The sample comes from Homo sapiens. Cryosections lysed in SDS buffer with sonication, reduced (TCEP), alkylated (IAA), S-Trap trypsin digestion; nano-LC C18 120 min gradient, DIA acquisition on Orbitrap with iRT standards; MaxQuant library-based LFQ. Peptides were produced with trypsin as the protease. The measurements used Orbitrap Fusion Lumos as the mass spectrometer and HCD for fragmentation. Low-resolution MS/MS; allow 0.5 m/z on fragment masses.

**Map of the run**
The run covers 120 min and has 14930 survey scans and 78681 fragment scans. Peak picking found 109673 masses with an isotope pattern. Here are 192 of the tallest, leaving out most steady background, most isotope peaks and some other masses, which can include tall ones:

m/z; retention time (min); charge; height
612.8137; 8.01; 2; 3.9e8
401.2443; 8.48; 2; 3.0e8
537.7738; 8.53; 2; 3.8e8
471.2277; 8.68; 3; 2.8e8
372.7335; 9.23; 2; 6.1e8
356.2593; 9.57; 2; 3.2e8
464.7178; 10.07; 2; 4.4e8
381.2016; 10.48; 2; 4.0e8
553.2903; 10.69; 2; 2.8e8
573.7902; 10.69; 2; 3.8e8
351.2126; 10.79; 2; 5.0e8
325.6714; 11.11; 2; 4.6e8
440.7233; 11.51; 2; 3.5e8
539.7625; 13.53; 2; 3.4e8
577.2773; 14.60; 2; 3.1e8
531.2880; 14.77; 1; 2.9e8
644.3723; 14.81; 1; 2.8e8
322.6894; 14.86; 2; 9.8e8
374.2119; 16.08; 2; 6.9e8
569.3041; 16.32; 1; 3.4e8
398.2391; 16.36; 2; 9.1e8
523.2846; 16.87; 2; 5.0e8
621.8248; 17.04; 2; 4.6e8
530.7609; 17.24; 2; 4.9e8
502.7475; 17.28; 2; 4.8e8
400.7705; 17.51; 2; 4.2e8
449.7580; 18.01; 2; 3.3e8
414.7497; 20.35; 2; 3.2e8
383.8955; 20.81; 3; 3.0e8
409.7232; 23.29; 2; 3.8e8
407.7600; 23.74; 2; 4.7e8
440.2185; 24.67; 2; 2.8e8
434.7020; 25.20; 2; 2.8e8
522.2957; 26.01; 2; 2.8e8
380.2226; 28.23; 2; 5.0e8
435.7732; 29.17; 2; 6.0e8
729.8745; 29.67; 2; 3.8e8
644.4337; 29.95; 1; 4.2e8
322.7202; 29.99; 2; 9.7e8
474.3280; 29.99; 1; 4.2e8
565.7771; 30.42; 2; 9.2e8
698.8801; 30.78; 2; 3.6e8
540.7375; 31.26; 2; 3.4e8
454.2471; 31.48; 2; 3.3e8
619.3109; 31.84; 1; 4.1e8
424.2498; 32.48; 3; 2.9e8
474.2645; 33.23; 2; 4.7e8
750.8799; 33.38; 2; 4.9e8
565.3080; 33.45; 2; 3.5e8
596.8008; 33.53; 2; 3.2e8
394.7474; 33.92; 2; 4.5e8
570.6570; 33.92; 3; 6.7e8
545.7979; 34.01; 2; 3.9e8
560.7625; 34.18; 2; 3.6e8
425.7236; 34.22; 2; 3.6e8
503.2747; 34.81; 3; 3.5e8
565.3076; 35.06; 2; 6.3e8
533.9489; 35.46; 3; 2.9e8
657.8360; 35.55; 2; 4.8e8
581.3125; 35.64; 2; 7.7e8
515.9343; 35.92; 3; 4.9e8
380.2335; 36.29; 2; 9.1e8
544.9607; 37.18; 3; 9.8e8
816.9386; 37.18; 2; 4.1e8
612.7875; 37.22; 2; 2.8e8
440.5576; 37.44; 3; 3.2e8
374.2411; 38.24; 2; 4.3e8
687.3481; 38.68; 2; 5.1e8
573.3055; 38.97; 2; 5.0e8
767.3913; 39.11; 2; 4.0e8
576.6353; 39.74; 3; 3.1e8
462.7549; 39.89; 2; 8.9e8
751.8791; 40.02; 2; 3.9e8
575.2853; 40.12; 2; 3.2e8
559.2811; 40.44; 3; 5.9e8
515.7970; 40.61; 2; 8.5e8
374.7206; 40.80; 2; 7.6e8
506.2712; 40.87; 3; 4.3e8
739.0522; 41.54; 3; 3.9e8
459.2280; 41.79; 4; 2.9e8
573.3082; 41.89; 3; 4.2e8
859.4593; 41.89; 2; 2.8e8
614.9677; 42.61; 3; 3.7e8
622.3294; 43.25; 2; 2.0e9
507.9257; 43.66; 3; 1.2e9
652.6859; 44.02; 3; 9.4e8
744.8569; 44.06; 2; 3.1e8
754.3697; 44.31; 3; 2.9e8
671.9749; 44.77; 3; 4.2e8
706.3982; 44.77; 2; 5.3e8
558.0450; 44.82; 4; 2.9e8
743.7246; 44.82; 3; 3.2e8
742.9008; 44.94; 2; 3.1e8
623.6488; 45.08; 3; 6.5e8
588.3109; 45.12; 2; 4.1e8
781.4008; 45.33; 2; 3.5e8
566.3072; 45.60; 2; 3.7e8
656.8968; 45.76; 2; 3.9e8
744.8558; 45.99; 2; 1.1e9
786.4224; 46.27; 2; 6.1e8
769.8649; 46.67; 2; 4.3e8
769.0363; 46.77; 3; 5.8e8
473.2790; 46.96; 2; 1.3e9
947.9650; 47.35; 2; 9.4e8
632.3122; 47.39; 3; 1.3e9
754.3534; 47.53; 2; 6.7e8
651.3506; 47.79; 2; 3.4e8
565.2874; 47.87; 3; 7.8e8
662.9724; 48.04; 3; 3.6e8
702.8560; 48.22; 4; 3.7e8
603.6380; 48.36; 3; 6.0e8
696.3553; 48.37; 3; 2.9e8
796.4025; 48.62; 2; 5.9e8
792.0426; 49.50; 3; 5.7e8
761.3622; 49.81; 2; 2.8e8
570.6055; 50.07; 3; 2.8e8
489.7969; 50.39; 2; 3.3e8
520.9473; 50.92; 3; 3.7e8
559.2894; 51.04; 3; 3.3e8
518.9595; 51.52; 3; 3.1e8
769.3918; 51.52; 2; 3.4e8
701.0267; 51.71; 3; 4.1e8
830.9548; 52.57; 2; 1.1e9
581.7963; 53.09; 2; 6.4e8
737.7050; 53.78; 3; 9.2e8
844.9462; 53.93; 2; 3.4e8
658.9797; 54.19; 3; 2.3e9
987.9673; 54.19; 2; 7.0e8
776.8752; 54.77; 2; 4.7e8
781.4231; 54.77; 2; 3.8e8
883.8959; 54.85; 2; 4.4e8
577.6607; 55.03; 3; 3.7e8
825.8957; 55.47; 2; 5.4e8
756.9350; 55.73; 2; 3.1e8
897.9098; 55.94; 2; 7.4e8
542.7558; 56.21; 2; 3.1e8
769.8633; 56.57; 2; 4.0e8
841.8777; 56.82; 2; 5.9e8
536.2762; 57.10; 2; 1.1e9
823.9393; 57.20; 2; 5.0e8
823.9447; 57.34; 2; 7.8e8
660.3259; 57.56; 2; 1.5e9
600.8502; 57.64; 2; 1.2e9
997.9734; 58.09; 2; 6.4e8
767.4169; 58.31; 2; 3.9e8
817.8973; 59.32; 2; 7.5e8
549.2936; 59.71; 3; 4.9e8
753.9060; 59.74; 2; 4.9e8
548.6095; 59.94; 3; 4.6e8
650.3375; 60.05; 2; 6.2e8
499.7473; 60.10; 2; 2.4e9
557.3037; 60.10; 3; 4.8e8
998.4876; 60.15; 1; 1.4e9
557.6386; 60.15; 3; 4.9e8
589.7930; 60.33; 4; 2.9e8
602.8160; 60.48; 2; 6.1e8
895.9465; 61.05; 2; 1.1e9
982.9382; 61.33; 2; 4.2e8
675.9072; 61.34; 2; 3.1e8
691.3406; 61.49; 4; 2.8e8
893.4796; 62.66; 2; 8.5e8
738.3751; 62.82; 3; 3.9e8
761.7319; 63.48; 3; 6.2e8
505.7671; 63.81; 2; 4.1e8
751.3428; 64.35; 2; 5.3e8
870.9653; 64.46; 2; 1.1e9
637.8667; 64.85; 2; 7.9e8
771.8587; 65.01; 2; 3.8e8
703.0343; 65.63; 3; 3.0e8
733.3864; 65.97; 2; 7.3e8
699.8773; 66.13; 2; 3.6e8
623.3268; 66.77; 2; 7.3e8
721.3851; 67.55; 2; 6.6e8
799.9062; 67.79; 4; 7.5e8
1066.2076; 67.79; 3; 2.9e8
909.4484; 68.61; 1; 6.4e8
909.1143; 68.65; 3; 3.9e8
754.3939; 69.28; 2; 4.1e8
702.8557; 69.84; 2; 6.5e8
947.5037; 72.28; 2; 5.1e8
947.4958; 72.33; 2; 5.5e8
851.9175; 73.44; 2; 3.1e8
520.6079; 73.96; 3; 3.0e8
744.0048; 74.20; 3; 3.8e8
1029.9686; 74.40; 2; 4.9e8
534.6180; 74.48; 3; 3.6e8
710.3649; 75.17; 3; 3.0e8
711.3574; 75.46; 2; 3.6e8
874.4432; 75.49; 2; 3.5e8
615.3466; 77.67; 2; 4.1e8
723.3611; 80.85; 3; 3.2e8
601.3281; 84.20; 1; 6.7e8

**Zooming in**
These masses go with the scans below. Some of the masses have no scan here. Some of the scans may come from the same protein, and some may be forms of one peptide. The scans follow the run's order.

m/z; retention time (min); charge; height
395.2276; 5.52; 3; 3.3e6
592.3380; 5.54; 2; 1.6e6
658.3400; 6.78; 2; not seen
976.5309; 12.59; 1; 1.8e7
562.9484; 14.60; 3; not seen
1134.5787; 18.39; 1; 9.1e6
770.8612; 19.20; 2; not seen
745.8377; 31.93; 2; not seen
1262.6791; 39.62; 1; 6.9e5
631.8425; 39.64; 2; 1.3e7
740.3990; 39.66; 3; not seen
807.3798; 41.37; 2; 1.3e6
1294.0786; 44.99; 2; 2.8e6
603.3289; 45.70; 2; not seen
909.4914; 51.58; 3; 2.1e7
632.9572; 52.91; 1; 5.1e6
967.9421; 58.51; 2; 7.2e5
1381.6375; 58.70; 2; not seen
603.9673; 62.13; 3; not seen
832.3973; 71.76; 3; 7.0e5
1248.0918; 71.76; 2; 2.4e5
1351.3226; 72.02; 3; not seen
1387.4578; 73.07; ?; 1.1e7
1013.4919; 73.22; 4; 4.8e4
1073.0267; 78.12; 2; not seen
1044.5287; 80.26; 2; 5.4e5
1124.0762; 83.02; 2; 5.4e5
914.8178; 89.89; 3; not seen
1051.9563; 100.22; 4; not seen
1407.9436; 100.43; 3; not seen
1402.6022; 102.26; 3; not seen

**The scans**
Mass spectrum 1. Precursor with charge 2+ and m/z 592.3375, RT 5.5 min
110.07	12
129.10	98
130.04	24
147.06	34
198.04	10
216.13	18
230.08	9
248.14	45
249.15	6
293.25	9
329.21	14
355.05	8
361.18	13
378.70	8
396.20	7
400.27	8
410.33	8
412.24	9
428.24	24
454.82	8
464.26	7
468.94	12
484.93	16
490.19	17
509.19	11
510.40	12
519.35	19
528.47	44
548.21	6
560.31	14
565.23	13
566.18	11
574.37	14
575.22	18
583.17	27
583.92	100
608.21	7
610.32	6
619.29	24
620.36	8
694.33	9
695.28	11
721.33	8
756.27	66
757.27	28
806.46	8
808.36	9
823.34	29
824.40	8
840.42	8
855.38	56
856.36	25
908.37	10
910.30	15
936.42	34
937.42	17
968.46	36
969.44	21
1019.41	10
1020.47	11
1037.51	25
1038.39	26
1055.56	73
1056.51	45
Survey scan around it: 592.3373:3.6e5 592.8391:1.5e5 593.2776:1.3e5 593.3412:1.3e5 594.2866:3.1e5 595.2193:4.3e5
Plausible peptides:
1. KSIVHEEITK	0.99
Ions assigned: {"110.07": "H immonium", "129.10": "y1-H2O", "147.06": "y1", "198.04": "b2-H2O", "216.13": "b2", "230.08": "y2-H2O", "248.14": "y2", "329.21": "b3", "361.18": "y3", "378.70": "y6++", "400.27": "a4", "428.24": "b4", "484.93": "y8++", "490.19": "y4", "519.35": "b9++ or y9-H2O++", "528.47": "y9++", "548.21": "b5-NH3", "565.23": "b5", "583.17": "prec-H2O++", "619.29": "y5", "620.36": "y5 isotope", "694.33": "b6", "756.27": "y6", "757.27": "y6 isotope", "806.46": "b7-NH3", "823.34": "b7", "824.40": "b7 isotope", "855.38": "y7", "856.36": "y7 isotope", "936.42": "b8", "937.42": "b8 isotope", "968.46": "y8", "969.44": "y8 isotope", "1019.41": "b9-H2O", "1020.47": "b9-NH3", "1037.51": "b9", "1055.56": "y9", "1056.51": "y9 isotope"}

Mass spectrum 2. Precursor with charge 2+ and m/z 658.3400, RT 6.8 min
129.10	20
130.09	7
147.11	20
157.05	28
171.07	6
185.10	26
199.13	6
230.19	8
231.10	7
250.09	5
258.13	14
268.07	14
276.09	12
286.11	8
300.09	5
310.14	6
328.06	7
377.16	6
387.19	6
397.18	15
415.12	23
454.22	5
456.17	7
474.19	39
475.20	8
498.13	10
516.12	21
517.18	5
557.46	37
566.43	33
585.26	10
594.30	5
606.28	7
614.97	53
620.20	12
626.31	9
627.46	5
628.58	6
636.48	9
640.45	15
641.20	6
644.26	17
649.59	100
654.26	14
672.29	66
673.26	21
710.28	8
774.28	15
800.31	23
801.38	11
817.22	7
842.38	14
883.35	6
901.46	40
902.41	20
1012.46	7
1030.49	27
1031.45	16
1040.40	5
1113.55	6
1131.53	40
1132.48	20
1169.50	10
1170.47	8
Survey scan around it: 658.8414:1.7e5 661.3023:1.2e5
Plausible peptides:
1. SPTETKPTPTEK	0.99
Ions assigned: {"129.10": "y1-H2O", "147.11": "y1", "157.05": "a2", "185.10": "b2", "258.13": "a3 or y2-H2O", "268.07": "b3-H2O", "276.09": "y2", "286.11": "b3", "377.16": "y3", "387.19": "a4", "397.18": "b4-H2O", "415.12": "b4", "456.17": "y4-H2O", "474.19": "y4", "475.20": "y4 isotope", "498.13": "b5-H2O", "516.12": "b5", "517.18": "b5 isotope", "557.46": "y10-H2O++", "566.43": "y10++", "585.26": "b11++", "614.97": "y11++", "626.31": "b6-H2O", "644.26": "b6", "649.59": "prec-H2O++", "654.26": "y6-H2O", "672.29": "y6", "673.26": "y6 isotope", "800.31": "y7", "801.38": "y7 isotope", "842.38": "b8", "883.35": "y8-H2O", "901.46": "y8", "902.41": "y8 isotope", "1030.49": "y9", "1031.45": "y9 isotope", "1040.40": "b10", "1113.55": "y10-H2O", "1131.53": "y10", "1132.48": "y10 isotope", "1169.50": "b11", "1170.47": "b11 isotope"}

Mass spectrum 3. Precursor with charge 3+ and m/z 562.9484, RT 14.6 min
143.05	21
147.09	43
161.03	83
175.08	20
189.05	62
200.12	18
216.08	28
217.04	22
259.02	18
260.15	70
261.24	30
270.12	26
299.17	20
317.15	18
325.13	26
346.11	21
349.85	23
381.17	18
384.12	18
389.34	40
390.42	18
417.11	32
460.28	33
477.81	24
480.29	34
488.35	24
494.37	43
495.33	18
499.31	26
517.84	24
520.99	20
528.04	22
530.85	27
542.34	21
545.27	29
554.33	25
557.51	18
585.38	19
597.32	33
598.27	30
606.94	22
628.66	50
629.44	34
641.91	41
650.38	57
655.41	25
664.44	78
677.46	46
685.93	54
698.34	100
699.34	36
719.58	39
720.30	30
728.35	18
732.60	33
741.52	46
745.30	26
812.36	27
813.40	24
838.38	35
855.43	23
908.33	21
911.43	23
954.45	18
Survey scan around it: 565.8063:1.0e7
Plausible peptides:
1. TSQASEEVR(cit)THAEIK	0.90
Ions assigned: {"147.09": "y1", "161.03": "a2", "189.05": "b2", "260.15": "y2", "299.17": "y5++ or b3-H2O", "317.15": "b3", "349.85": "y6++", "389.34": "y3", "417.11": "b8++", "460.28": "y4", "477.81": "y8++", "542.34": "y9++", "597.32": "y5", "606.94": "y10++", "685.93": "y12++", "698.34": "y6", "699.34": "y6 isotope", "855.43": "y7", "954.45": "y8"}

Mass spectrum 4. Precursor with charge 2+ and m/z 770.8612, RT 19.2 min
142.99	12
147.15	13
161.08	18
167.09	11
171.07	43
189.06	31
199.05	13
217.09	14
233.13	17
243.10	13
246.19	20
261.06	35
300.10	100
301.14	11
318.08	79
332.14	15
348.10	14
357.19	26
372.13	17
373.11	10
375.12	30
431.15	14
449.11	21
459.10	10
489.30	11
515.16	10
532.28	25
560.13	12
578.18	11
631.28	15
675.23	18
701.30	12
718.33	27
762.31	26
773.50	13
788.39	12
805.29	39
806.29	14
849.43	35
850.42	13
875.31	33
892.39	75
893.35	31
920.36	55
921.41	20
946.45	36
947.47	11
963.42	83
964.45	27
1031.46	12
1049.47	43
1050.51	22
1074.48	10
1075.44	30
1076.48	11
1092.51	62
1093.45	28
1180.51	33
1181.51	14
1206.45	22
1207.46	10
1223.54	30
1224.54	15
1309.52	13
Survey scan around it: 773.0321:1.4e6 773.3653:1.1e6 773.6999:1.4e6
Plausible peptides:
1. TSEMEASSSVR(cit)EVK	0.90
Ions assigned: {"147.15": "y1", "161.08": "a2", "171.07": "b2-H2O", "189.06": "b2", "246.19": "y2", "300.10": "b3-H2O", "318.08": "b3", "357.19": "y3-H2O", "375.12": "y3", "431.15": "b4-H2O", "449.11": "b4", "515.16": "y4-NH3", "532.28": "y4", "560.13": "b5-H2O", "578.18": "b5", "631.28": "y5", "701.30": "y6-NH3", "718.33": "y6", "788.39": "y7-NH3", "805.29": "y7", "806.29": "y7 isotope", "892.39": "y8", "893.35": "y8 isotope", "946.45": "y9-NH3", "947.47": "y9-NH3 isotope", "963.42": "y9", "964.45": "y9 isotope", "1074.48": "y10-H2O", "1075.44": "y10-NH3", "1076.48": "y10-NH3 isotope", "1092.51": "y10", "1093.45": "y10 isotope", "1223.54": "y11", "1224.54": "y11 isotope"}

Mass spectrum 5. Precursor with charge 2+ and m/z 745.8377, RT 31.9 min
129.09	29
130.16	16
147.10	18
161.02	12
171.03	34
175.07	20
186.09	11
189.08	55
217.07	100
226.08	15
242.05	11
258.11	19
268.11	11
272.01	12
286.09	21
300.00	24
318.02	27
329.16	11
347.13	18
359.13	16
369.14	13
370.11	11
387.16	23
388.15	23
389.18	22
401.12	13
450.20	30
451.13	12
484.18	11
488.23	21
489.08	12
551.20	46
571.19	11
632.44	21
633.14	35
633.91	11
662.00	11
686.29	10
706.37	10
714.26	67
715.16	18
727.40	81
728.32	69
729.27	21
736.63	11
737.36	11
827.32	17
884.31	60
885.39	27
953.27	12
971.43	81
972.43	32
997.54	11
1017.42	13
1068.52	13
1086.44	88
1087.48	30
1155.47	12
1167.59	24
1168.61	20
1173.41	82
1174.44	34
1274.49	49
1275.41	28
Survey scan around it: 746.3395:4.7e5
Plausible peptides:
1. TDTSDSGLYTCTVK	0.99
Ions assigned: {"129.09": "y1-H2O", "147.10": "y1", "189.08": "a2", "217.07": "b2", "300.00": "b3-H2O", "318.02": "b3", "329.16": "y3-H2O", "347.13": "y3", "387.16": "b4-H2O", "450.20": "y4", "451.13": "y4 isotope", "551.20": "y5", "714.26": "y6", "715.16": "y6 isotope", "736.63": "prec-H2O++", "827.32": "y7", "884.31": "y8", "885.39": "y8 isotope", "971.43": "y9", "972.43": "y9 isotope", "1086.44": "y10", "1087.48": "y10 isotope", "1155.47": "y11-H2O", "1173.41": "y11", "1174.44": "y11 isotope", "1274.49": "y12", "1275.41": "y12 isotope"}

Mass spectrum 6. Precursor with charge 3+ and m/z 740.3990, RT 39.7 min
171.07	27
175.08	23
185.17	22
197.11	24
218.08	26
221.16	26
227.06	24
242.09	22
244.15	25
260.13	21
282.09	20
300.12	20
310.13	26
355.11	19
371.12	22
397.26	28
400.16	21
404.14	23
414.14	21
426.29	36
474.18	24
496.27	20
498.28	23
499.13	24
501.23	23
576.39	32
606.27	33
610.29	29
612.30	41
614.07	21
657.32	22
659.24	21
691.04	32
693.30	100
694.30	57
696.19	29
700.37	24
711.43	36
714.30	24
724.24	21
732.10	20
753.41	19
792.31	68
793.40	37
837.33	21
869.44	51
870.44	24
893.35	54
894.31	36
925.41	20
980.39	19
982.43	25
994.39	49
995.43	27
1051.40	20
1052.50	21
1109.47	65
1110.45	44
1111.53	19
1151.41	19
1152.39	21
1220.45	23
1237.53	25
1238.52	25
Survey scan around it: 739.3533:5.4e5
Plausible peptides:
1. SSKPVIVTGLQDTTVSSDSVAK	0.99
Ions assigned: {"175.08": "b2", "218.08": "y2", "260.13": "y5++", "300.12": "y3-NH3", "400.16": "b4", "404.14": "y4", "499.13": "b5", "501.23": "y5-H2O", "606.27": "y6", "612.30": "b6", "693.30": "y7", "694.30": "y7 isotope", "711.43": "b7 or y21+++", "714.30": "b14++", "792.31": "y8", "793.40": "y8 isotope", "869.44": "b9", "870.44": "b9 isotope", "893.35": "y9", "894.31": "y9 isotope", "982.43": "b10", "994.39": "y10", "995.43": "y10 isotope", "1109.47": "y11", "1110.45": "y11 isotope", "1220.45": "y12-NH3", "1237.53": "y12"}

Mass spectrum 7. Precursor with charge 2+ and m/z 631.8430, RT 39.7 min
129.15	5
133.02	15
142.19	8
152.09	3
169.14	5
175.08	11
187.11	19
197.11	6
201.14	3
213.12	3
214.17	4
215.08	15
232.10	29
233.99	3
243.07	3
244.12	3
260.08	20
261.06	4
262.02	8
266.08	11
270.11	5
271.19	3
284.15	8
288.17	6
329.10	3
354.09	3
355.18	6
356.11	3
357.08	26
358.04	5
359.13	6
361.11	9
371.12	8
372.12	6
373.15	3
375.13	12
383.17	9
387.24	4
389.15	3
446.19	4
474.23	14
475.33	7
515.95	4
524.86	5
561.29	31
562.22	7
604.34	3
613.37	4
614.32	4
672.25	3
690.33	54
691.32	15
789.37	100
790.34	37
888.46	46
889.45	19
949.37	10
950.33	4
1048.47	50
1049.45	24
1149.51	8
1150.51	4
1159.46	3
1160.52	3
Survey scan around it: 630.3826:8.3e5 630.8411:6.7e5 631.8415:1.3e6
Plausible peptides:
1. LTC(cam)VVESSVLR	0.99
Ions assigned: {"175.08": "y1", "187.11": "a2", "197.11": "b2-H2O", "215.08": "b2", "270.11": "y2-H2O", "288.17": "y2", "357.08": "b3-H2O", "375.13": "b3", "387.24": "y3", "446.19": "a4", "474.23": "b4 or y4", "524.86": "y9++", "561.29": "y5", "562.22": "y5 isotope", "672.25": "y6-H2O", "690.33": "y6", "691.32": "y6 isotope", "789.37": "y7", "790.34": "y7 isotope", "888.46": "y8", "889.45": "y8 isotope", "1048.47": "y9", "1049.45": "y9 isotope", "1149.51": "y10", "1150.51": "y10 isotope"}

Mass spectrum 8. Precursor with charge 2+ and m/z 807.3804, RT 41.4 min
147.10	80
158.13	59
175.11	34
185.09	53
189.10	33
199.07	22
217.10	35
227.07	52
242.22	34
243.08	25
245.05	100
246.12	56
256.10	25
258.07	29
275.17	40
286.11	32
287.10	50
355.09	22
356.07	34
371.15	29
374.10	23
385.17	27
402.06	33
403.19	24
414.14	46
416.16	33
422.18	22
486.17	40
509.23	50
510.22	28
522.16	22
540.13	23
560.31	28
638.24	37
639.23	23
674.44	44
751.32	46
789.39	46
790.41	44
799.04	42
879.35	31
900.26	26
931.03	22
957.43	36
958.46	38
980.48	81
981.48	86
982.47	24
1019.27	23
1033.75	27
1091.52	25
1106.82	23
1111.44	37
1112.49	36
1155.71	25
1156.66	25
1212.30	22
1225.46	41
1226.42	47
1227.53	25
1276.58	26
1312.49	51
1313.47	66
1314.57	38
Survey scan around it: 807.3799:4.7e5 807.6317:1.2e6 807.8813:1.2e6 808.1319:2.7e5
Plausible peptides:
1. MGISNMTQLESSTSK	0.99
Ions assigned: {"147.10": "y1", "189.10": "b2", "371.15": "b4-H2O", "422.18": "y4", "486.17": "b5-NH3", "509.23": "y5", "638.24": "y6", "751.32": "y7", "879.35": "y8", "980.48": "y9", "1111.44": "y10", "1225.46": "y11", "1312.49": "y12"}

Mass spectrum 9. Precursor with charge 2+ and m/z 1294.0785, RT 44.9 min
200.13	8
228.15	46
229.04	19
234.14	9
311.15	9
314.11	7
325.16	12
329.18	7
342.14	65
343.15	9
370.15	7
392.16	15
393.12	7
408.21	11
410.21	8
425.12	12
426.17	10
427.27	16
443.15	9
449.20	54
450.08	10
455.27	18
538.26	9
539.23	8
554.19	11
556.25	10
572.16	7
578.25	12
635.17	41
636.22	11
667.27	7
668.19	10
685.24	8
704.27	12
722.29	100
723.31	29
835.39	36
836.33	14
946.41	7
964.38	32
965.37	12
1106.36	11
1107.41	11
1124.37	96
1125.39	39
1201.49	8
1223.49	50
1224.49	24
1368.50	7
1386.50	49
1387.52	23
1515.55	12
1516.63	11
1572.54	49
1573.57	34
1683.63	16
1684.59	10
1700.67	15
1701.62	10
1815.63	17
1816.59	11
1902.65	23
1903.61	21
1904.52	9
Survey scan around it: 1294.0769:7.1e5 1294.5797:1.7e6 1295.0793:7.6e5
Plausible peptides:
1. INNLTESDQGEYVC(cam)EISGEGGTSK	0.99
Ions assigned: {"200.13": "a2", "228.15": "b2", "234.14": "y2", "314.11": "a3", "325.16": "b3-NH3", "342.14": "b3", "392.16": "y4", "427.27": "a4", "449.20": "y5", "450.08": "y5 isotope", "455.27": "b4", "538.26": "b5-H2O", "556.25": "b5", "578.25": "y6", "635.17": "y7", "636.22": "y7 isotope", "667.27": "b6-H2O", "668.19": "b6-NH3", "685.24": "b6", "704.27": "y8-H2O", "722.29": "y8", "723.31": "y8 isotope", "835.39": "y9", "836.33": "y9 isotope", "946.41": "y10-H2O", "964.38": "y10", "965.37": "y10 isotope", "1106.36": "y11-H2O", "1124.37": "y11", "1125.39": "y11 isotope", "1201.49": "b11", "1223.49": "y12", "1224.49": "y12 isotope", "1368.50": "y13-H2O", "1386.50": "y13", "1387.52": "y13 isotope", "1515.55": "y14", "1516.63": "y14 isotope", "1572.54": "y15", "1573.57": "y15 isotope", "1683.63": "y16-NH3", "1684.59": "y16-NH3 isotope", "1700.67": "y16", "1701.62": "y16 isotope", "1815.63": "y17", "1816.59": "y17 isotope", "1902.65": "y18", "1903.61": "y18 isotope"}

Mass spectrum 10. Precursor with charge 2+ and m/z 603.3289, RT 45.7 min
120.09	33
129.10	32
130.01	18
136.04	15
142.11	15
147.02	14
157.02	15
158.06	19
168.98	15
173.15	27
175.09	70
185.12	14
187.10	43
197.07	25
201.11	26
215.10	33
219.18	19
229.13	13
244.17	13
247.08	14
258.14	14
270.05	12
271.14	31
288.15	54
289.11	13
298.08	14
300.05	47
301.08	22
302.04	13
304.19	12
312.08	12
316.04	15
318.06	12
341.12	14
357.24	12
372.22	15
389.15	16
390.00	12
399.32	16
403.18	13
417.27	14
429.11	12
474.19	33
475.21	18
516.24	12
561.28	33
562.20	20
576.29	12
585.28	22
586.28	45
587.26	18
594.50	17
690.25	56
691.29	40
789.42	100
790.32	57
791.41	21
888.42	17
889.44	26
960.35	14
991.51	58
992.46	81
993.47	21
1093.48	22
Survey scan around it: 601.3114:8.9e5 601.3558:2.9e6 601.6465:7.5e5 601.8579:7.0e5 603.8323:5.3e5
Relative to scan 7, the neutral mass is about 57.03 Da lighter. Recurring here: that scan's b2, y1, y2, y5, y6, y7 and y8. Moved by the same mass: scan 7's b3 to 318.06, y9 to 991.51.
Plausible peptides:
1. LTCVVESSVLR	0.99
Ions assigned: {"157.02": "y1-H2O", "158.06": "y1-NH3", "175.09": "y1", "187.10": "a2", "197.07": "b2-H2O", "215.10": "b2", "270.05": "y2-H2O", "271.14": "y2-NH3", "288.15": "y2", "300.05": "b3-H2O", "318.06": "b3", "389.15": "a4", "417.27": "b4", "474.19": "y4", "516.24": "b5", "561.28": "y5", "594.50": "prec-H2O++", "690.25": "y6", "789.42": "y7", "790.32": "y7 isotope", "888.42": "y8", "991.51": "y9"}

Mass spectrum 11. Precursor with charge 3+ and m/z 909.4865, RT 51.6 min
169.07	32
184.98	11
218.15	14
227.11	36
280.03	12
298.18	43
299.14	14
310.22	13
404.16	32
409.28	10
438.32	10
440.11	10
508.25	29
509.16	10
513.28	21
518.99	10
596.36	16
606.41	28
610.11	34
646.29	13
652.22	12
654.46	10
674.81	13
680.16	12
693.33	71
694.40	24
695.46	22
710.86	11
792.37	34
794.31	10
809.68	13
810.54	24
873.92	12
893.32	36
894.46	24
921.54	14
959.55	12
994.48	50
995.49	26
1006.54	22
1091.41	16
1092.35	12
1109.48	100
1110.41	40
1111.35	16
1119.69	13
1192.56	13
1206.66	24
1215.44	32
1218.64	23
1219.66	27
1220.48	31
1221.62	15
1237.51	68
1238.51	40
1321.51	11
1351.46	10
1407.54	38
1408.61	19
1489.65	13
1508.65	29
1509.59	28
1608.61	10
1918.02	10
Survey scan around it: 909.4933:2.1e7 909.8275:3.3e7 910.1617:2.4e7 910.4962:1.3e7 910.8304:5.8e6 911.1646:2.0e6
Compared with scan 6, this peptide measures about 507.26 Da heavier. The peaks in common include scan 6's y4, y6, y7, y8, y9, y10, y11 and y12. Shifted by that mass: scan 6's b5 to 1006.54 (b10 here), b6 to 1119.69 (b11 here).
Plausible peptides:
1. APEPISSKPVIVTGLQDTTVSSDSVAK	0.99
Ions assigned: {"169.07": "b2", "218.15": "y2", "280.03": "b3-H2O", "298.18": "b3", "404.16": "y4", "508.25": "b5", "509.16": "b5 isotope", "606.41": "y6", "610.11": "b12++", "693.33": "y7", "694.40": "y7 isotope", "792.37": "y8", "809.68": "b16++", "810.54": "b8 or y24+++", "893.32": "y9", "894.46": "y9 isotope", "994.48": "y10", "995.49": "y10 isotope", "1006.54": "b10", "1091.41": "y11-H2O", "1092.35": "y11-H2O isotope", "1109.48": "y11", "1110.41": "y11 isotope", "1119.69": "b11", "1206.66": "y24-NH3++ or y24-H2O++", "1215.44": "y24++", "1218.64": "b12", "1220.48": "y12-NH3", "1221.62": "y12-NH3 isotope", "1237.51": "y12", "1238.51": "y12 isotope", "1407.54": "y14", "1408.61": "y14 isotope", "1508.65": "y15", "1509.59": "y15 isotope", "1918.02": "b19-NH3"}

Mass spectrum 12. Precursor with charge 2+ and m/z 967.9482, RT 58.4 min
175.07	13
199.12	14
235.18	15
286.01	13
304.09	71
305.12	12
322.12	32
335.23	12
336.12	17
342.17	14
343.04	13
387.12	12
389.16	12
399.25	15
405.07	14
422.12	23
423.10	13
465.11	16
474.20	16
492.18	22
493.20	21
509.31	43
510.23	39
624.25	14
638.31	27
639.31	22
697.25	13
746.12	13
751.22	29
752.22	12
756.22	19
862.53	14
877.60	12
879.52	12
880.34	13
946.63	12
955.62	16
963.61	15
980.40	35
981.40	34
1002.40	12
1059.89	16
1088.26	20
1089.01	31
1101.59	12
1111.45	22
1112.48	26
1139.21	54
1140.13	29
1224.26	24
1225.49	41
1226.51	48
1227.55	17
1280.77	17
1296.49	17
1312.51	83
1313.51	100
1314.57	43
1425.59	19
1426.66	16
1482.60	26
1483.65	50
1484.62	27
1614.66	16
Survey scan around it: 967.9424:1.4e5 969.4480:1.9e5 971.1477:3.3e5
Relative to scan 8, this peptide measures about 321.14 Da heavier. Recurring here: that scan's y4, y5, y6, y7, y9, y10, y11 and y12.
Plausible peptides:
1. SSFMGISNMTQLESSTSK	0.99
Ions assigned: {"175.07": "b2", "304.09": "b3-H2O", "322.12": "b3", "335.23": "y3", "405.07": "y4-NH3", "422.12": "y4", "492.18": "y5-NH3 or b5-H2O", "509.31": "y5", "638.31": "y6", "751.22": "y7", "752.22": "y7 isotope", "980.40": "y9", "1111.45": "y10", "1225.49": "y11", "1312.51": "y12", "1425.59": "y13", "1426.66": "y13 isotope", "1482.60": "y14"}

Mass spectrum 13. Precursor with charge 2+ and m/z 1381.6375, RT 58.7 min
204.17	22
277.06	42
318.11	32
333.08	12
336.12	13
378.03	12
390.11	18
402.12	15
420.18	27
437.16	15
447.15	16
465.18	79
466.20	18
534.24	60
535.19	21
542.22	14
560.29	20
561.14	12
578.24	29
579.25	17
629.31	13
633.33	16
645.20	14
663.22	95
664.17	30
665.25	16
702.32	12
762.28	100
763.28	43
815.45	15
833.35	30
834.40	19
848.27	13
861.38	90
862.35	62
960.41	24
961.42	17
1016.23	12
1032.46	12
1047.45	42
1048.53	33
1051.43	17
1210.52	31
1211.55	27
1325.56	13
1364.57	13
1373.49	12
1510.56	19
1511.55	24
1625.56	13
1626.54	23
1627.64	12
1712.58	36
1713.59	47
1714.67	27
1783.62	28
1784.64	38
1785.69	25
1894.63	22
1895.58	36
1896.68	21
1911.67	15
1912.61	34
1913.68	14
Plausible peptides:
1. STFEISSVQASDEGNYSVVVENSEGK	0.99
Ions assigned: {"204.17": "y2", "318.11": "b3-H2O", "333.08": "y3", "336.12": "b3", "402.12": "y4-H2O", "420.18": "y4", "437.16": "a4", "447.15": "b4-H2O", "465.18": "b4", "466.20": "b4 isotope", "534.24": "y5", "535.19": "y5 isotope", "560.29": "b5-H2O", "578.24": "b5", "645.20": "y6-H2O", "663.22": "y6", "664.17": "y6 isotope", "665.25": "b6", "762.28": "y7", "763.28": "y7 isotope", "833.35": "b8-H2O", "834.40": "b8-H2O isotope", "861.38": "y8", "862.35": "y8 isotope", "960.41": "y9", "1032.46": "b10-H2O", "1047.45": "y10", "1048.53": "y10 isotope", "1210.52": "y11", "1211.55": "y11 isotope", "1364.57": "y13-NH3 or b13-NH3", "1510.56": "y14", "1625.56": "y15", "1712.58": "y16", "1713.59": "y16 isotope", "1783.62": "y17", "1784.64": "b17-H2O", "1911.67": "y18"}

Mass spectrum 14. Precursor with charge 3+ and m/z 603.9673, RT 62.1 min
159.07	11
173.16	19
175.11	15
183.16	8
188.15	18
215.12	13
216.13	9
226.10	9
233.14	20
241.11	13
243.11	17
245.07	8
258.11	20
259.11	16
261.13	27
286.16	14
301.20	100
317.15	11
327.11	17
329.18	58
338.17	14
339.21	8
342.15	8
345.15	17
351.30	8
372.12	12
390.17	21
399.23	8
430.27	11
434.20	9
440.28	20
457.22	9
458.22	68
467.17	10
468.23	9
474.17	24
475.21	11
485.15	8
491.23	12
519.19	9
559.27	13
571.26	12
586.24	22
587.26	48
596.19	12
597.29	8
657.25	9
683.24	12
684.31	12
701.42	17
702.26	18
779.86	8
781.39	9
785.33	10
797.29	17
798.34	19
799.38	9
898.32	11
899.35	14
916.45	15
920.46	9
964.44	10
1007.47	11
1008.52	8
Plausible peptides:
1. WVLNGVELTNSEEYR isolated at M+1	0.90
2. WVLN(deam)GVELTNSEEYR	0.05
The 1 Da shift has two readings: isotope or deamidation.
Ions assigned, assuming the first: {"159.07": "W immonium", "175.11": "y1", "258.11": "a2", "286.16": "b2", "338.17": "y2", "342.15": "y5++", "399.23": "b3", "467.17": "y3", "571.26": "y9++", "596.19": "y4", "683.24": "y5", "797.29": "y6", "798.34": "b7", "799.38": "b7 isotope", "898.32": "y7"}

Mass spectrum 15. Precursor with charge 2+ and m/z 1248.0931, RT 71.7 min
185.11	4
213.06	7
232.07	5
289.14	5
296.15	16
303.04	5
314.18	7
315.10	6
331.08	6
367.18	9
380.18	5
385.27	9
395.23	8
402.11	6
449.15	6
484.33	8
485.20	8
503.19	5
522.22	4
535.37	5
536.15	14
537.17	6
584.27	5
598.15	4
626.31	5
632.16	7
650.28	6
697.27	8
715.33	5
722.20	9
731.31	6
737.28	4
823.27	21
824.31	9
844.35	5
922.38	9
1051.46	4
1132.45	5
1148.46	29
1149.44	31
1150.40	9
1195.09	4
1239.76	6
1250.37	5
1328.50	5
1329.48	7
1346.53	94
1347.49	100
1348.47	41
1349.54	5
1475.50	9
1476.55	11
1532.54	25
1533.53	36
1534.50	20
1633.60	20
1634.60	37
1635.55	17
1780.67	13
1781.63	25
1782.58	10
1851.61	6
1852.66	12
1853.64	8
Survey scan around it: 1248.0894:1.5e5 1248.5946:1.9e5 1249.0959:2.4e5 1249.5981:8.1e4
Plausible peptides:
1. VLTVAC(cam)AFTGEPTPEVTWSC(cam)GGR	0.99
Ions assigned: {"185.11": "a2", "213.06": "b2", "232.07": "y2", "289.14": "y3", "296.15": "b3-H2O", "314.18": "b3", "385.27": "a4", "395.23": "b4-H2O", "449.15": "y4", "484.33": "b5", "536.15": "y5", "537.17": "y5 isotope", "626.31": "b6-H2O", "697.27": "b7-H2O", "715.33": "b7", "722.20": "y6", "823.27": "y7", "824.31": "y7 isotope", "844.35": "b8-H2O", "922.38": "y8", "1051.46": "y9", "1148.46": "y10", "1149.44": "b11", "1150.40": "b11 isotope", "1328.50": "y12-H2O", "1346.53": "y12", "1347.49": "b13", "1348.47": "b13 isotope", "1475.50": "y13", "1532.54": "y14", "1633.60": "y15", "1780.67": "y16", "1851.61": "y17"}

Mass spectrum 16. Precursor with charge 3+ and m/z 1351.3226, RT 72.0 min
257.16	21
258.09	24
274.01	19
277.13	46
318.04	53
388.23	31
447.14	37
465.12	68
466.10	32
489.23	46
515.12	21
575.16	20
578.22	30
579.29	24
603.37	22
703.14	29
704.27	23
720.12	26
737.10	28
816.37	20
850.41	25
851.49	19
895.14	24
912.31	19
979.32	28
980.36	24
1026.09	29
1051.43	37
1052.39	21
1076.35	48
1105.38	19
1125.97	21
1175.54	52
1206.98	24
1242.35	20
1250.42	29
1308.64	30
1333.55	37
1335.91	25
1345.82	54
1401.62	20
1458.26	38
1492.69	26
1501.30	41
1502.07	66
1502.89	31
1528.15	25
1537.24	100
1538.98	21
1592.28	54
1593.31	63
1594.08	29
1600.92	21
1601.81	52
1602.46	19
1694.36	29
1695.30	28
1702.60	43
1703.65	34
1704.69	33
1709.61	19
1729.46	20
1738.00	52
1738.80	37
Plausible peptides: unidentified

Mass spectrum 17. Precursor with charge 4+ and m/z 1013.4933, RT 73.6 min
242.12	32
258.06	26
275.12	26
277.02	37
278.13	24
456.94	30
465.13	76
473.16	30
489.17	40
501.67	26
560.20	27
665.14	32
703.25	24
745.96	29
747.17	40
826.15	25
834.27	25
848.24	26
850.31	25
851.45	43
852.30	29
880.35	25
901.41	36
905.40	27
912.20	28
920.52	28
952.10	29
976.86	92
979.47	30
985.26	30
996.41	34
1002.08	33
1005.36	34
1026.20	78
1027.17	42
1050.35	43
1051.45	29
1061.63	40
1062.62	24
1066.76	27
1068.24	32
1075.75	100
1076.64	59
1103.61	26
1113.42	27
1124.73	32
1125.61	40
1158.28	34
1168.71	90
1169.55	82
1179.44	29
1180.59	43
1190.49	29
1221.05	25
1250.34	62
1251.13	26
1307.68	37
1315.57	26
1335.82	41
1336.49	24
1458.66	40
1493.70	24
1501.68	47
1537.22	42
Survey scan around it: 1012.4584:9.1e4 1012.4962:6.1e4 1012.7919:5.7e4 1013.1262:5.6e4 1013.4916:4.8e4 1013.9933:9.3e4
Plausible peptides:
1. STFEISSVQASDEGNYSVVVENSEGKQEAEFTLTIQK	0.99
Ions assigned: {"258.06": "y2-NH3", "275.12": "y2", "465.13": "b4", "489.17": "y4", "560.20": "b5-H2O", "665.14": "b6", "703.25": "y6", "850.31": "y7", "851.45": "b8", "852.30": "b8 isotope", "912.20": "y16++", "979.47": "y8 or b9", "1026.20": "y18++", "1075.75": "y19++", "1168.71": "y21++", "1179.44": "y10", "1250.34": "y22++", "1307.68": "y11", "1335.82": "y24++", "1501.68": "y27++ or b28++"}

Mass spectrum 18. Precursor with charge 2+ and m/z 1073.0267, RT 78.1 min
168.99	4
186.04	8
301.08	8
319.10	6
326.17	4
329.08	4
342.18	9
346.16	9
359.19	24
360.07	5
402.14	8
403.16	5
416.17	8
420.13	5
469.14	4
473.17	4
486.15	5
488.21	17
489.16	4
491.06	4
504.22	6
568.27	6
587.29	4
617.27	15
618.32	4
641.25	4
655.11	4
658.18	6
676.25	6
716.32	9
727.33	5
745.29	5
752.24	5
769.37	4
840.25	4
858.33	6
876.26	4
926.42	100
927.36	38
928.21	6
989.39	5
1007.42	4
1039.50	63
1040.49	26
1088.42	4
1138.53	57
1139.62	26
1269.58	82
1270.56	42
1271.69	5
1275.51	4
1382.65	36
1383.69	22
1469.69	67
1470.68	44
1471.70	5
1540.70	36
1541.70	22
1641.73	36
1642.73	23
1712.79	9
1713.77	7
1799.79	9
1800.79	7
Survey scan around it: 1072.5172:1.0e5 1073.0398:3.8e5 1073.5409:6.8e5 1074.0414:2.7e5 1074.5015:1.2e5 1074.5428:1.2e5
Plausible peptides:
1. GQC(cam)SATASLMVLPLVEEPSR	0.90
Ions assigned: {"168.99": "b2-NH3", "186.04": "b2", "329.08": "b3-NH3", "342.18": "y3-NH3", "346.16": "b3", "359.19": "y3", "360.07": "y3 isotope", "416.17": "b4-NH3", "486.15": "b5-H2O", "488.21": "y4", "489.16": "y4 isotope", "504.22": "b5", "617.27": "y5", "618.32": "y5 isotope", "658.18": "b7-H2O", "676.25": "b7", "716.32": "y6", "745.29": "b8-H2O", "858.33": "b9-H2O", "876.26": "b9", "926.42": "y8", "927.36": "y8 isotope", "989.39": "b10-H2O", "1007.42": "b10", "1039.50": "y9", "1040.49": "y9 isotope", "1088.42": "b11-H2O", "1138.53": "y10", "1139.62": "y10 isotope", "1269.58": "y11", "1270.56": "y11 isotope", "1382.65": "y12", "1383.69": "y12 isotope", "1469.69": "y13", "1470.68": "y13 isotope", "1540.70": "y14", "1541.70": "y14 isotope", "1641.73": "y15", "1642.73": "y15 isotope", "1712.79": "y16", "1713.77": "y16 isotope", "1799.79": "y17", "1800.79": "y17 isotope"}

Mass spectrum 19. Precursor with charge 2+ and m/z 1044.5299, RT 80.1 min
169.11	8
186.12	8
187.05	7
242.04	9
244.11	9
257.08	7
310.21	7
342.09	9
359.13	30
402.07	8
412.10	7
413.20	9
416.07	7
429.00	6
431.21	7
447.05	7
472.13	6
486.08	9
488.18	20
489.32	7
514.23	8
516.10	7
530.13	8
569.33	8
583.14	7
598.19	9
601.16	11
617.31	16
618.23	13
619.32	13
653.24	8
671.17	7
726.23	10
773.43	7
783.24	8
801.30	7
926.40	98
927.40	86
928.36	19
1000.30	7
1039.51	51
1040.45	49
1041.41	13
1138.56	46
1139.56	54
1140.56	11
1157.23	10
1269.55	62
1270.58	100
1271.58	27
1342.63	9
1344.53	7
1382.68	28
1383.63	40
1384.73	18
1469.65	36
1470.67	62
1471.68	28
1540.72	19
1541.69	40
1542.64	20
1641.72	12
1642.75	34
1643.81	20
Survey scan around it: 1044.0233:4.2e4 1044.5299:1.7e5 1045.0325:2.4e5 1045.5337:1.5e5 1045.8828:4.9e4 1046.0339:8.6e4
Compared with scan 18, the neutral mass is about 56.99 Da lighter. The peaks in common include scan 18's y8, y9, y10, y11, y12, y13, y14 and y15. Moved by the same mass: that scan's b5 to 447.05, b7 to 619.32.
Plausible peptides:
1. GQCSATASLMVLPLVEEPSR	0.99
Ions assigned: {"169.11": "b2-NH3", "186.12": "b2", "244.11": "y2-H2O", "342.09": "y3-NH3", "359.13": "y3", "429.00": "b5-H2O", "447.05": "b5", "488.18": "y4", "489.32": "y4 isotope", "530.13": "b6-H2O", "601.16": "b7-H2O", "617.31": "y5", "619.32": "b7", "801.30": "b9-H2O", "926.40": "y8", "1039.51": "y9", "1138.56": "y10", "1269.55": "y11", "1344.53": "a14", "1382.68": "y12", "1469.65": "y13", "1540.72": "y14", "1641.72": "y15"}

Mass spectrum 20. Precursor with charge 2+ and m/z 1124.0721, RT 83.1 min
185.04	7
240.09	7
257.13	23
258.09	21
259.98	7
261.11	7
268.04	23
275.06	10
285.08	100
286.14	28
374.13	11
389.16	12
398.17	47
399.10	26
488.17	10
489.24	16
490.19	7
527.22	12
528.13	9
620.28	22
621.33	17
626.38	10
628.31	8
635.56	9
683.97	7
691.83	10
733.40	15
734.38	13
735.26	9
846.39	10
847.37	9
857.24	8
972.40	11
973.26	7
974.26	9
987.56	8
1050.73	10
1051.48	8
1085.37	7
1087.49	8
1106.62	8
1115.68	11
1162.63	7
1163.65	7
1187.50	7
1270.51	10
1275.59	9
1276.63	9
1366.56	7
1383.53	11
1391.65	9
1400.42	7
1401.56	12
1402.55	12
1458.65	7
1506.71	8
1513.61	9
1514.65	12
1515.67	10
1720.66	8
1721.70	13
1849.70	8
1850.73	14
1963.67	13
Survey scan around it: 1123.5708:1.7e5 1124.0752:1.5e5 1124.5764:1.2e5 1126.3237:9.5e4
Plausible peptides:
1. FHIENTDDLTTLIIMDVQK isolated at M+1	0.30
2. other	0.70
Ions assigned: {"257.13": "a2 or y2-H2O", "268.04": "b2-NH3", "275.06": "y2", "285.08": "b2", "374.13": "y3", "398.17": "b3", "489.24": "y4", "527.22": "b4", "620.28": "y5", "733.40": "y6", "846.39": "y7", "857.24": "b7", "972.40": "b8", "973.26": "b8 isotope", "1085.37": "b9", "1270.51": "b11-NH3", "1383.53": "b12-NH3", "1513.61": "b13"}

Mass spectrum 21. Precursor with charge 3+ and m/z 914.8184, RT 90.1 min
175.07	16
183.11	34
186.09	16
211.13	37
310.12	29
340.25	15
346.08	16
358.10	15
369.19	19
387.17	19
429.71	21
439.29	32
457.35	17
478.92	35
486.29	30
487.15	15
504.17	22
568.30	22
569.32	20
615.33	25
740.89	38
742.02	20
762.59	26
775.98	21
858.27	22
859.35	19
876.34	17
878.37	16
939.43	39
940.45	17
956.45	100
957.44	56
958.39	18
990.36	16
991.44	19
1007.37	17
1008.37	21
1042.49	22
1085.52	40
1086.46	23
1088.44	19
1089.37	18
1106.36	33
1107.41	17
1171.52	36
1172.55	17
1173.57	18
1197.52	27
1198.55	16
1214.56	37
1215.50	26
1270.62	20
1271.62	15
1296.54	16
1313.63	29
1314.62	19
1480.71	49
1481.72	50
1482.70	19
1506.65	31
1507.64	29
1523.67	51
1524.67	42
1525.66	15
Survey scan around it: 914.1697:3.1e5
Against scan 18, the neutral mass is about 597.39 Da heavier. The peaks in common include scan 18's b2, b3, b5, b9 and b10. Moved by the same mass: scan 18's y3 to 956.45 (y8 here), y4 to 1085.52 (y9 here), y5 to 1214.56 (y10 here), y6 to 1313.63 (y11 here), y8 to 1523.67 (y13 here).
Plausible peptides:
1. GQC(cam)SATASLMVLPLVEEPSR(cit)EVVLR	0.90
Ions assigned: {"175.07": "y1", "186.09": "b2", "346.08": "b3", "369.19": "y3-H2O", "387.17": "y3", "478.92": "y8++", "486.29": "y4", "504.17": "b5", "615.33": "y5", "762.59": "y13++", "858.27": "b9-H2O", "876.34": "b9", "939.43": "y8-NH3", "940.45": "y8-NH3 isotope", "956.45": "y8", "957.44": "y8 isotope", "990.36": "b10-NH3 or y17++", "1007.37": "b10", "1085.52": "y9", "1086.46": "y9 isotope", "1088.44": "b11-H2O", "1106.36": "b11", "1107.41": "b11 isotope", "1197.52": "y10-NH3", "1198.55": "y10-NH3 isotope", "1214.56": "y10", "1215.50": "y10 isotope", "1270.62": "y23-NH3++ or y23-H2O++", "1296.54": "y11-NH3", "1313.63": "y11", "1314.62": "y11 isotope", "1523.67": "y13", "1524.67": "y13 isotope"}

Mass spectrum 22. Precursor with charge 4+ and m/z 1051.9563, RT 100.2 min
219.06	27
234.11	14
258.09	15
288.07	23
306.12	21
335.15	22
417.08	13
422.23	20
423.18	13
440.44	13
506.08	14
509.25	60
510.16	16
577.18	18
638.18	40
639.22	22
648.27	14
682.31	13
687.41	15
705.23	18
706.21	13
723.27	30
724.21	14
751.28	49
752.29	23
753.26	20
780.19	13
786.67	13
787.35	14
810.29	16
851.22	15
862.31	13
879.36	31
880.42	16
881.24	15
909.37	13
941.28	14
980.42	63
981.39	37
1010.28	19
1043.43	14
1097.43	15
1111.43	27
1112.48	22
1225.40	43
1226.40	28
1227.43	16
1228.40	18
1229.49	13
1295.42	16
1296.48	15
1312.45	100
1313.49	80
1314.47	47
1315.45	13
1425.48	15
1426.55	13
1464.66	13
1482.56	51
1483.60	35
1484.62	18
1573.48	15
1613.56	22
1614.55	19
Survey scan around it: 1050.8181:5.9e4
Against scan 12, this peptide measures about 2269.91 Da heavier. Shared peaks include scan 12's y6, y7, y9, y10, y11, y12, y13 and y14.
Plausible peptides:
1. FASMSAQSMSSMQESFVEMSSSSFMGISNMTQLESSTSK	0.99
Ions assigned: {"219.06": "b2", "234.11": "y2", "288.07": "b3-H2O", "306.12": "b3", "335.15": "y3", "422.23": "y4", "440.44": "y8++", "506.08": "b5-H2O", "509.25": "y5", "510.16": "y5 isotope", "577.18": "b6-H2O", "638.18": "y6", "639.22": "y6 isotope", "705.23": "b7-H2O", "723.27": "b7", "724.21": "b7 isotope", "751.28": "y7", "752.29": "y7 isotope", "810.29": "b8", "862.31": "y8-NH3", "879.36": "y8", "880.42": "y8 isotope", "941.28": "b9", "980.42": "y9", "981.39": "y9 isotope", "1010.28": "b10-H2O", "1097.43": "b11-H2O", "1111.43": "y10", "1112.48": "y10 isotope", "1225.40": "y11", "1226.40": "y11 isotope", "1228.40": "b12-H2O", "1229.49": "b12-H2O isotope", "1312.45": "y12", "1313.49": "y12 isotope", "1425.48": "y13", "1426.55": "y13 isotope", "1464.66": "y14-H2O", "1482.56": "y14", "1483.60": "y14 isotope", "1573.48": "b15-NH3", "1613.56": "y15 or b30++"}

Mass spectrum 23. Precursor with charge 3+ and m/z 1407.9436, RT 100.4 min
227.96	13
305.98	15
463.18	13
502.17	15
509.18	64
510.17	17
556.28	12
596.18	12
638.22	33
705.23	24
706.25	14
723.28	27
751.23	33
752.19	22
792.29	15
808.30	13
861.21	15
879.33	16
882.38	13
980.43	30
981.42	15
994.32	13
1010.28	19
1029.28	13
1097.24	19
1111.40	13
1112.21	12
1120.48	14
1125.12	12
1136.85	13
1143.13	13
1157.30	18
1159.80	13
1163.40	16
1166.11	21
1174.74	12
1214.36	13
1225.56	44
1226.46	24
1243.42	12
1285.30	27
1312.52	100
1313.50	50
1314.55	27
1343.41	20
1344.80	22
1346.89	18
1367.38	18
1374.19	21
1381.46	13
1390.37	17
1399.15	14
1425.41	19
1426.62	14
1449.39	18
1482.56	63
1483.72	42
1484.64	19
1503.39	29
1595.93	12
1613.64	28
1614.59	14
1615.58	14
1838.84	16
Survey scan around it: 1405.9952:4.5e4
Plausible peptides:
1. FASMSAQSMSSM(ox)QESFVEMSSSSFMGISNMTQLESSTSK isolated at M+1	0.35
2. FASMSAQSMSSMQESFVEM(ox)SSSSFMGISNMTQLESSTSK isolated at M+1	0.30
3. FASMSAQSM(ox)SSMQESFVEMSSSSFMGISNMTQLESSTSK isolated at M+1	0.15
4. FASMSAQSMSSMQESFVEM(ox)SSSSFMGISN(deam)MTQLESSTSK	0.05
5. other	0.15
Ions assigned, assuming the first: {"305.98": "b3", "509.18": "y5", "510.17": "y5 isotope", "556.28": "y10++", "638.22": "y6", "705.23": "b7-H2O", "723.28": "b7", "751.23": "y7", "792.29": "b8-H2O", "879.33": "y8", "980.43": "y9", "981.42": "y9 isotope", "1010.28": "b10-H2O", "1111.40": "y10", "1120.48": "y21++", "1225.56": "y11", "1226.46": "y11 isotope", "1312.52": "y12", "1313.50": "y12 isotope", "1390.37": "b13", "1482.56": "y14", "1483.72": "y14 isotope", "1613.64": "y15", "1614.59": "y15 isotope"}

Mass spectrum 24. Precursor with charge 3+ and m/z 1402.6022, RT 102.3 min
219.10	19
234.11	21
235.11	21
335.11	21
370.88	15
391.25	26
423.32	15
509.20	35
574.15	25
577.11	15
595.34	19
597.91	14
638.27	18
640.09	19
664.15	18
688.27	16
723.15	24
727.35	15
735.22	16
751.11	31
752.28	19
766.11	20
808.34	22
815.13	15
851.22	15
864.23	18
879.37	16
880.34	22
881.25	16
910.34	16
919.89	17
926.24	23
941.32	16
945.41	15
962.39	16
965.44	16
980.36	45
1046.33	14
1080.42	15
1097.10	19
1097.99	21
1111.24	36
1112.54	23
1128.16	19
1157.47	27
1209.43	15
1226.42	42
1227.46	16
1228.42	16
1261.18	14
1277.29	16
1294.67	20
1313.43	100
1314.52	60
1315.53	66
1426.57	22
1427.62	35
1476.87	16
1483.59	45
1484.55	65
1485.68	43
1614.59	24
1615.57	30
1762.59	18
Compared with scan 22, the neutral mass is about 0.99 Da heavier. Shared peaks include scan 22's y2, y3, y5, y6, y7, y8, y9 and y10.
Plausible peptides:
1. FASMSAQSMSSMQESFVEMSSSSFMGISN(deam)MTQLESSTSK	0.80
2. other	0.20
Ions assigned: {"219.10": "b2 or b4++", "234.11": "y2", "335.11": "y3", "509.20": "y5", "577.11": "b6-H2O", "638.27": "y6", "723.15": "b7", "751.11": "y7", "752.28": "y7 isotope", "879.37": "y8", "941.32": "b9", "962.39": "y9-H2O", "980.36": "y9", "1046.33": "y20-H2O++", "1111.24": "y10", "1209.43": "y11-NH3", "1226.42": "y11", "1227.46": "y11 isotope", "1228.42": "b12-H2O", "1313.43": "y12", "1314.52": "y12 isotope", "1426.57": "y13", "1483.59": "y14", "1614.59": "y15"}

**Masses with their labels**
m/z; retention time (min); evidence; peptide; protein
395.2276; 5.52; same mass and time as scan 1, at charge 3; KSIVHEEITK; TTN
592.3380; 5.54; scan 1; KSIVHEEITK; TTN
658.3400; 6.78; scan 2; SPTETKPTPTEK; TTN
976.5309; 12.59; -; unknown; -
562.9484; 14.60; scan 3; TSQASEEVR(cit)THAEIK; TTN
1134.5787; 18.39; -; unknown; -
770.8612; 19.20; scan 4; TSEMEASSSVR(cit)EVK; TTN
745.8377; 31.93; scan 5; TDTSDSGLYTCTVK; TTN
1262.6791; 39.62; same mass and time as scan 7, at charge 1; LTC(cam)VVESSVLR; TTN
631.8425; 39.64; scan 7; LTC(cam)VVESSVLR; TTN
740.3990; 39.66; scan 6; SSKPVIVTGLQDTTVSSDSVAK; TTN
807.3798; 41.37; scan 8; MGISNMTQLESSTSK; TTN
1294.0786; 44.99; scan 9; INNLTESDQGEYVC(cam)EISGEGGTSK; TTN
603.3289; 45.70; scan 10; LTCVVESSVLR; TTN
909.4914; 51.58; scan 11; APEPISSKPVIVTGLQDTTVSSDSVAK; TTN
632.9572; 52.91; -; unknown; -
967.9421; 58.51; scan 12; SSFMGISNMTQLESSTSK; TTN
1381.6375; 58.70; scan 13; STFEISSVQASDEGNYSVVVENSEGK; TTN
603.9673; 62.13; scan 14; WVLNGVELTNSEEYR isolated at M+1; TTN
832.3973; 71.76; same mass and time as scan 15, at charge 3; VLTVAC(cam)AFTGEPTPEVTWSC(cam)GGR; TTN
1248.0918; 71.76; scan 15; VLTVAC(cam)AFTGEPTPEVTWSC(cam)GGR; TTN
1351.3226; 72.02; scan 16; unknown; -
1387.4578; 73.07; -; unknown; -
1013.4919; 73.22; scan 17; STFEISSVQASDEGNYSVVVENSEGKQEAEFTLTIQK; TTN
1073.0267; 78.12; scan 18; GQC(cam)SATASLMVLPLVEEPSR; TTN
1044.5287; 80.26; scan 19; GQCSATASLMVLPLVEEPSR; TTN
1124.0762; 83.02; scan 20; FHIENTDDLTTLIIMDVQK isolated at M+1 (only a guess); TTN, if the peptide is right
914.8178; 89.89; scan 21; GQC(cam)SATASLMVLPLVEEPSR(cit)EVVLR; TTN
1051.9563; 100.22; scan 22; FASMSAQSMSSMQESFVEMSSSSFMGISNMTQLESSTSK; TTN
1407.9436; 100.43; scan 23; FASMSAQSMSSM(ox)QESFVEMSSSSFMGISNMTQLESSTSK isolated at M+1 (modification uncertain); TTN
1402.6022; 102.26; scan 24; FASMSAQSMSSMQESFVEMSSSSFMGISN(deam)MTQLESSTSK (uncertain); TTN, if the peptide is right

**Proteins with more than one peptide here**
- Scans 1, 2, 3, 4, 5, 6, 7, 8, 9, 10, 11, 12, 13, 14, 15, 17, 18, 19, 21, 22 and 23: 18 peptides of Titin (TTN, Q8WZ42). These scans cover residues 33429-33442, 33543-33579, 33624-33635, 33662-33672, 33705-33728, 33771-33797, 33841-33854, 33945-33969, 33997-34011, 34140-34164, 34207-34245 and 34272-34294 of its 34350 residues. Scans 20 and 24 may belong here too.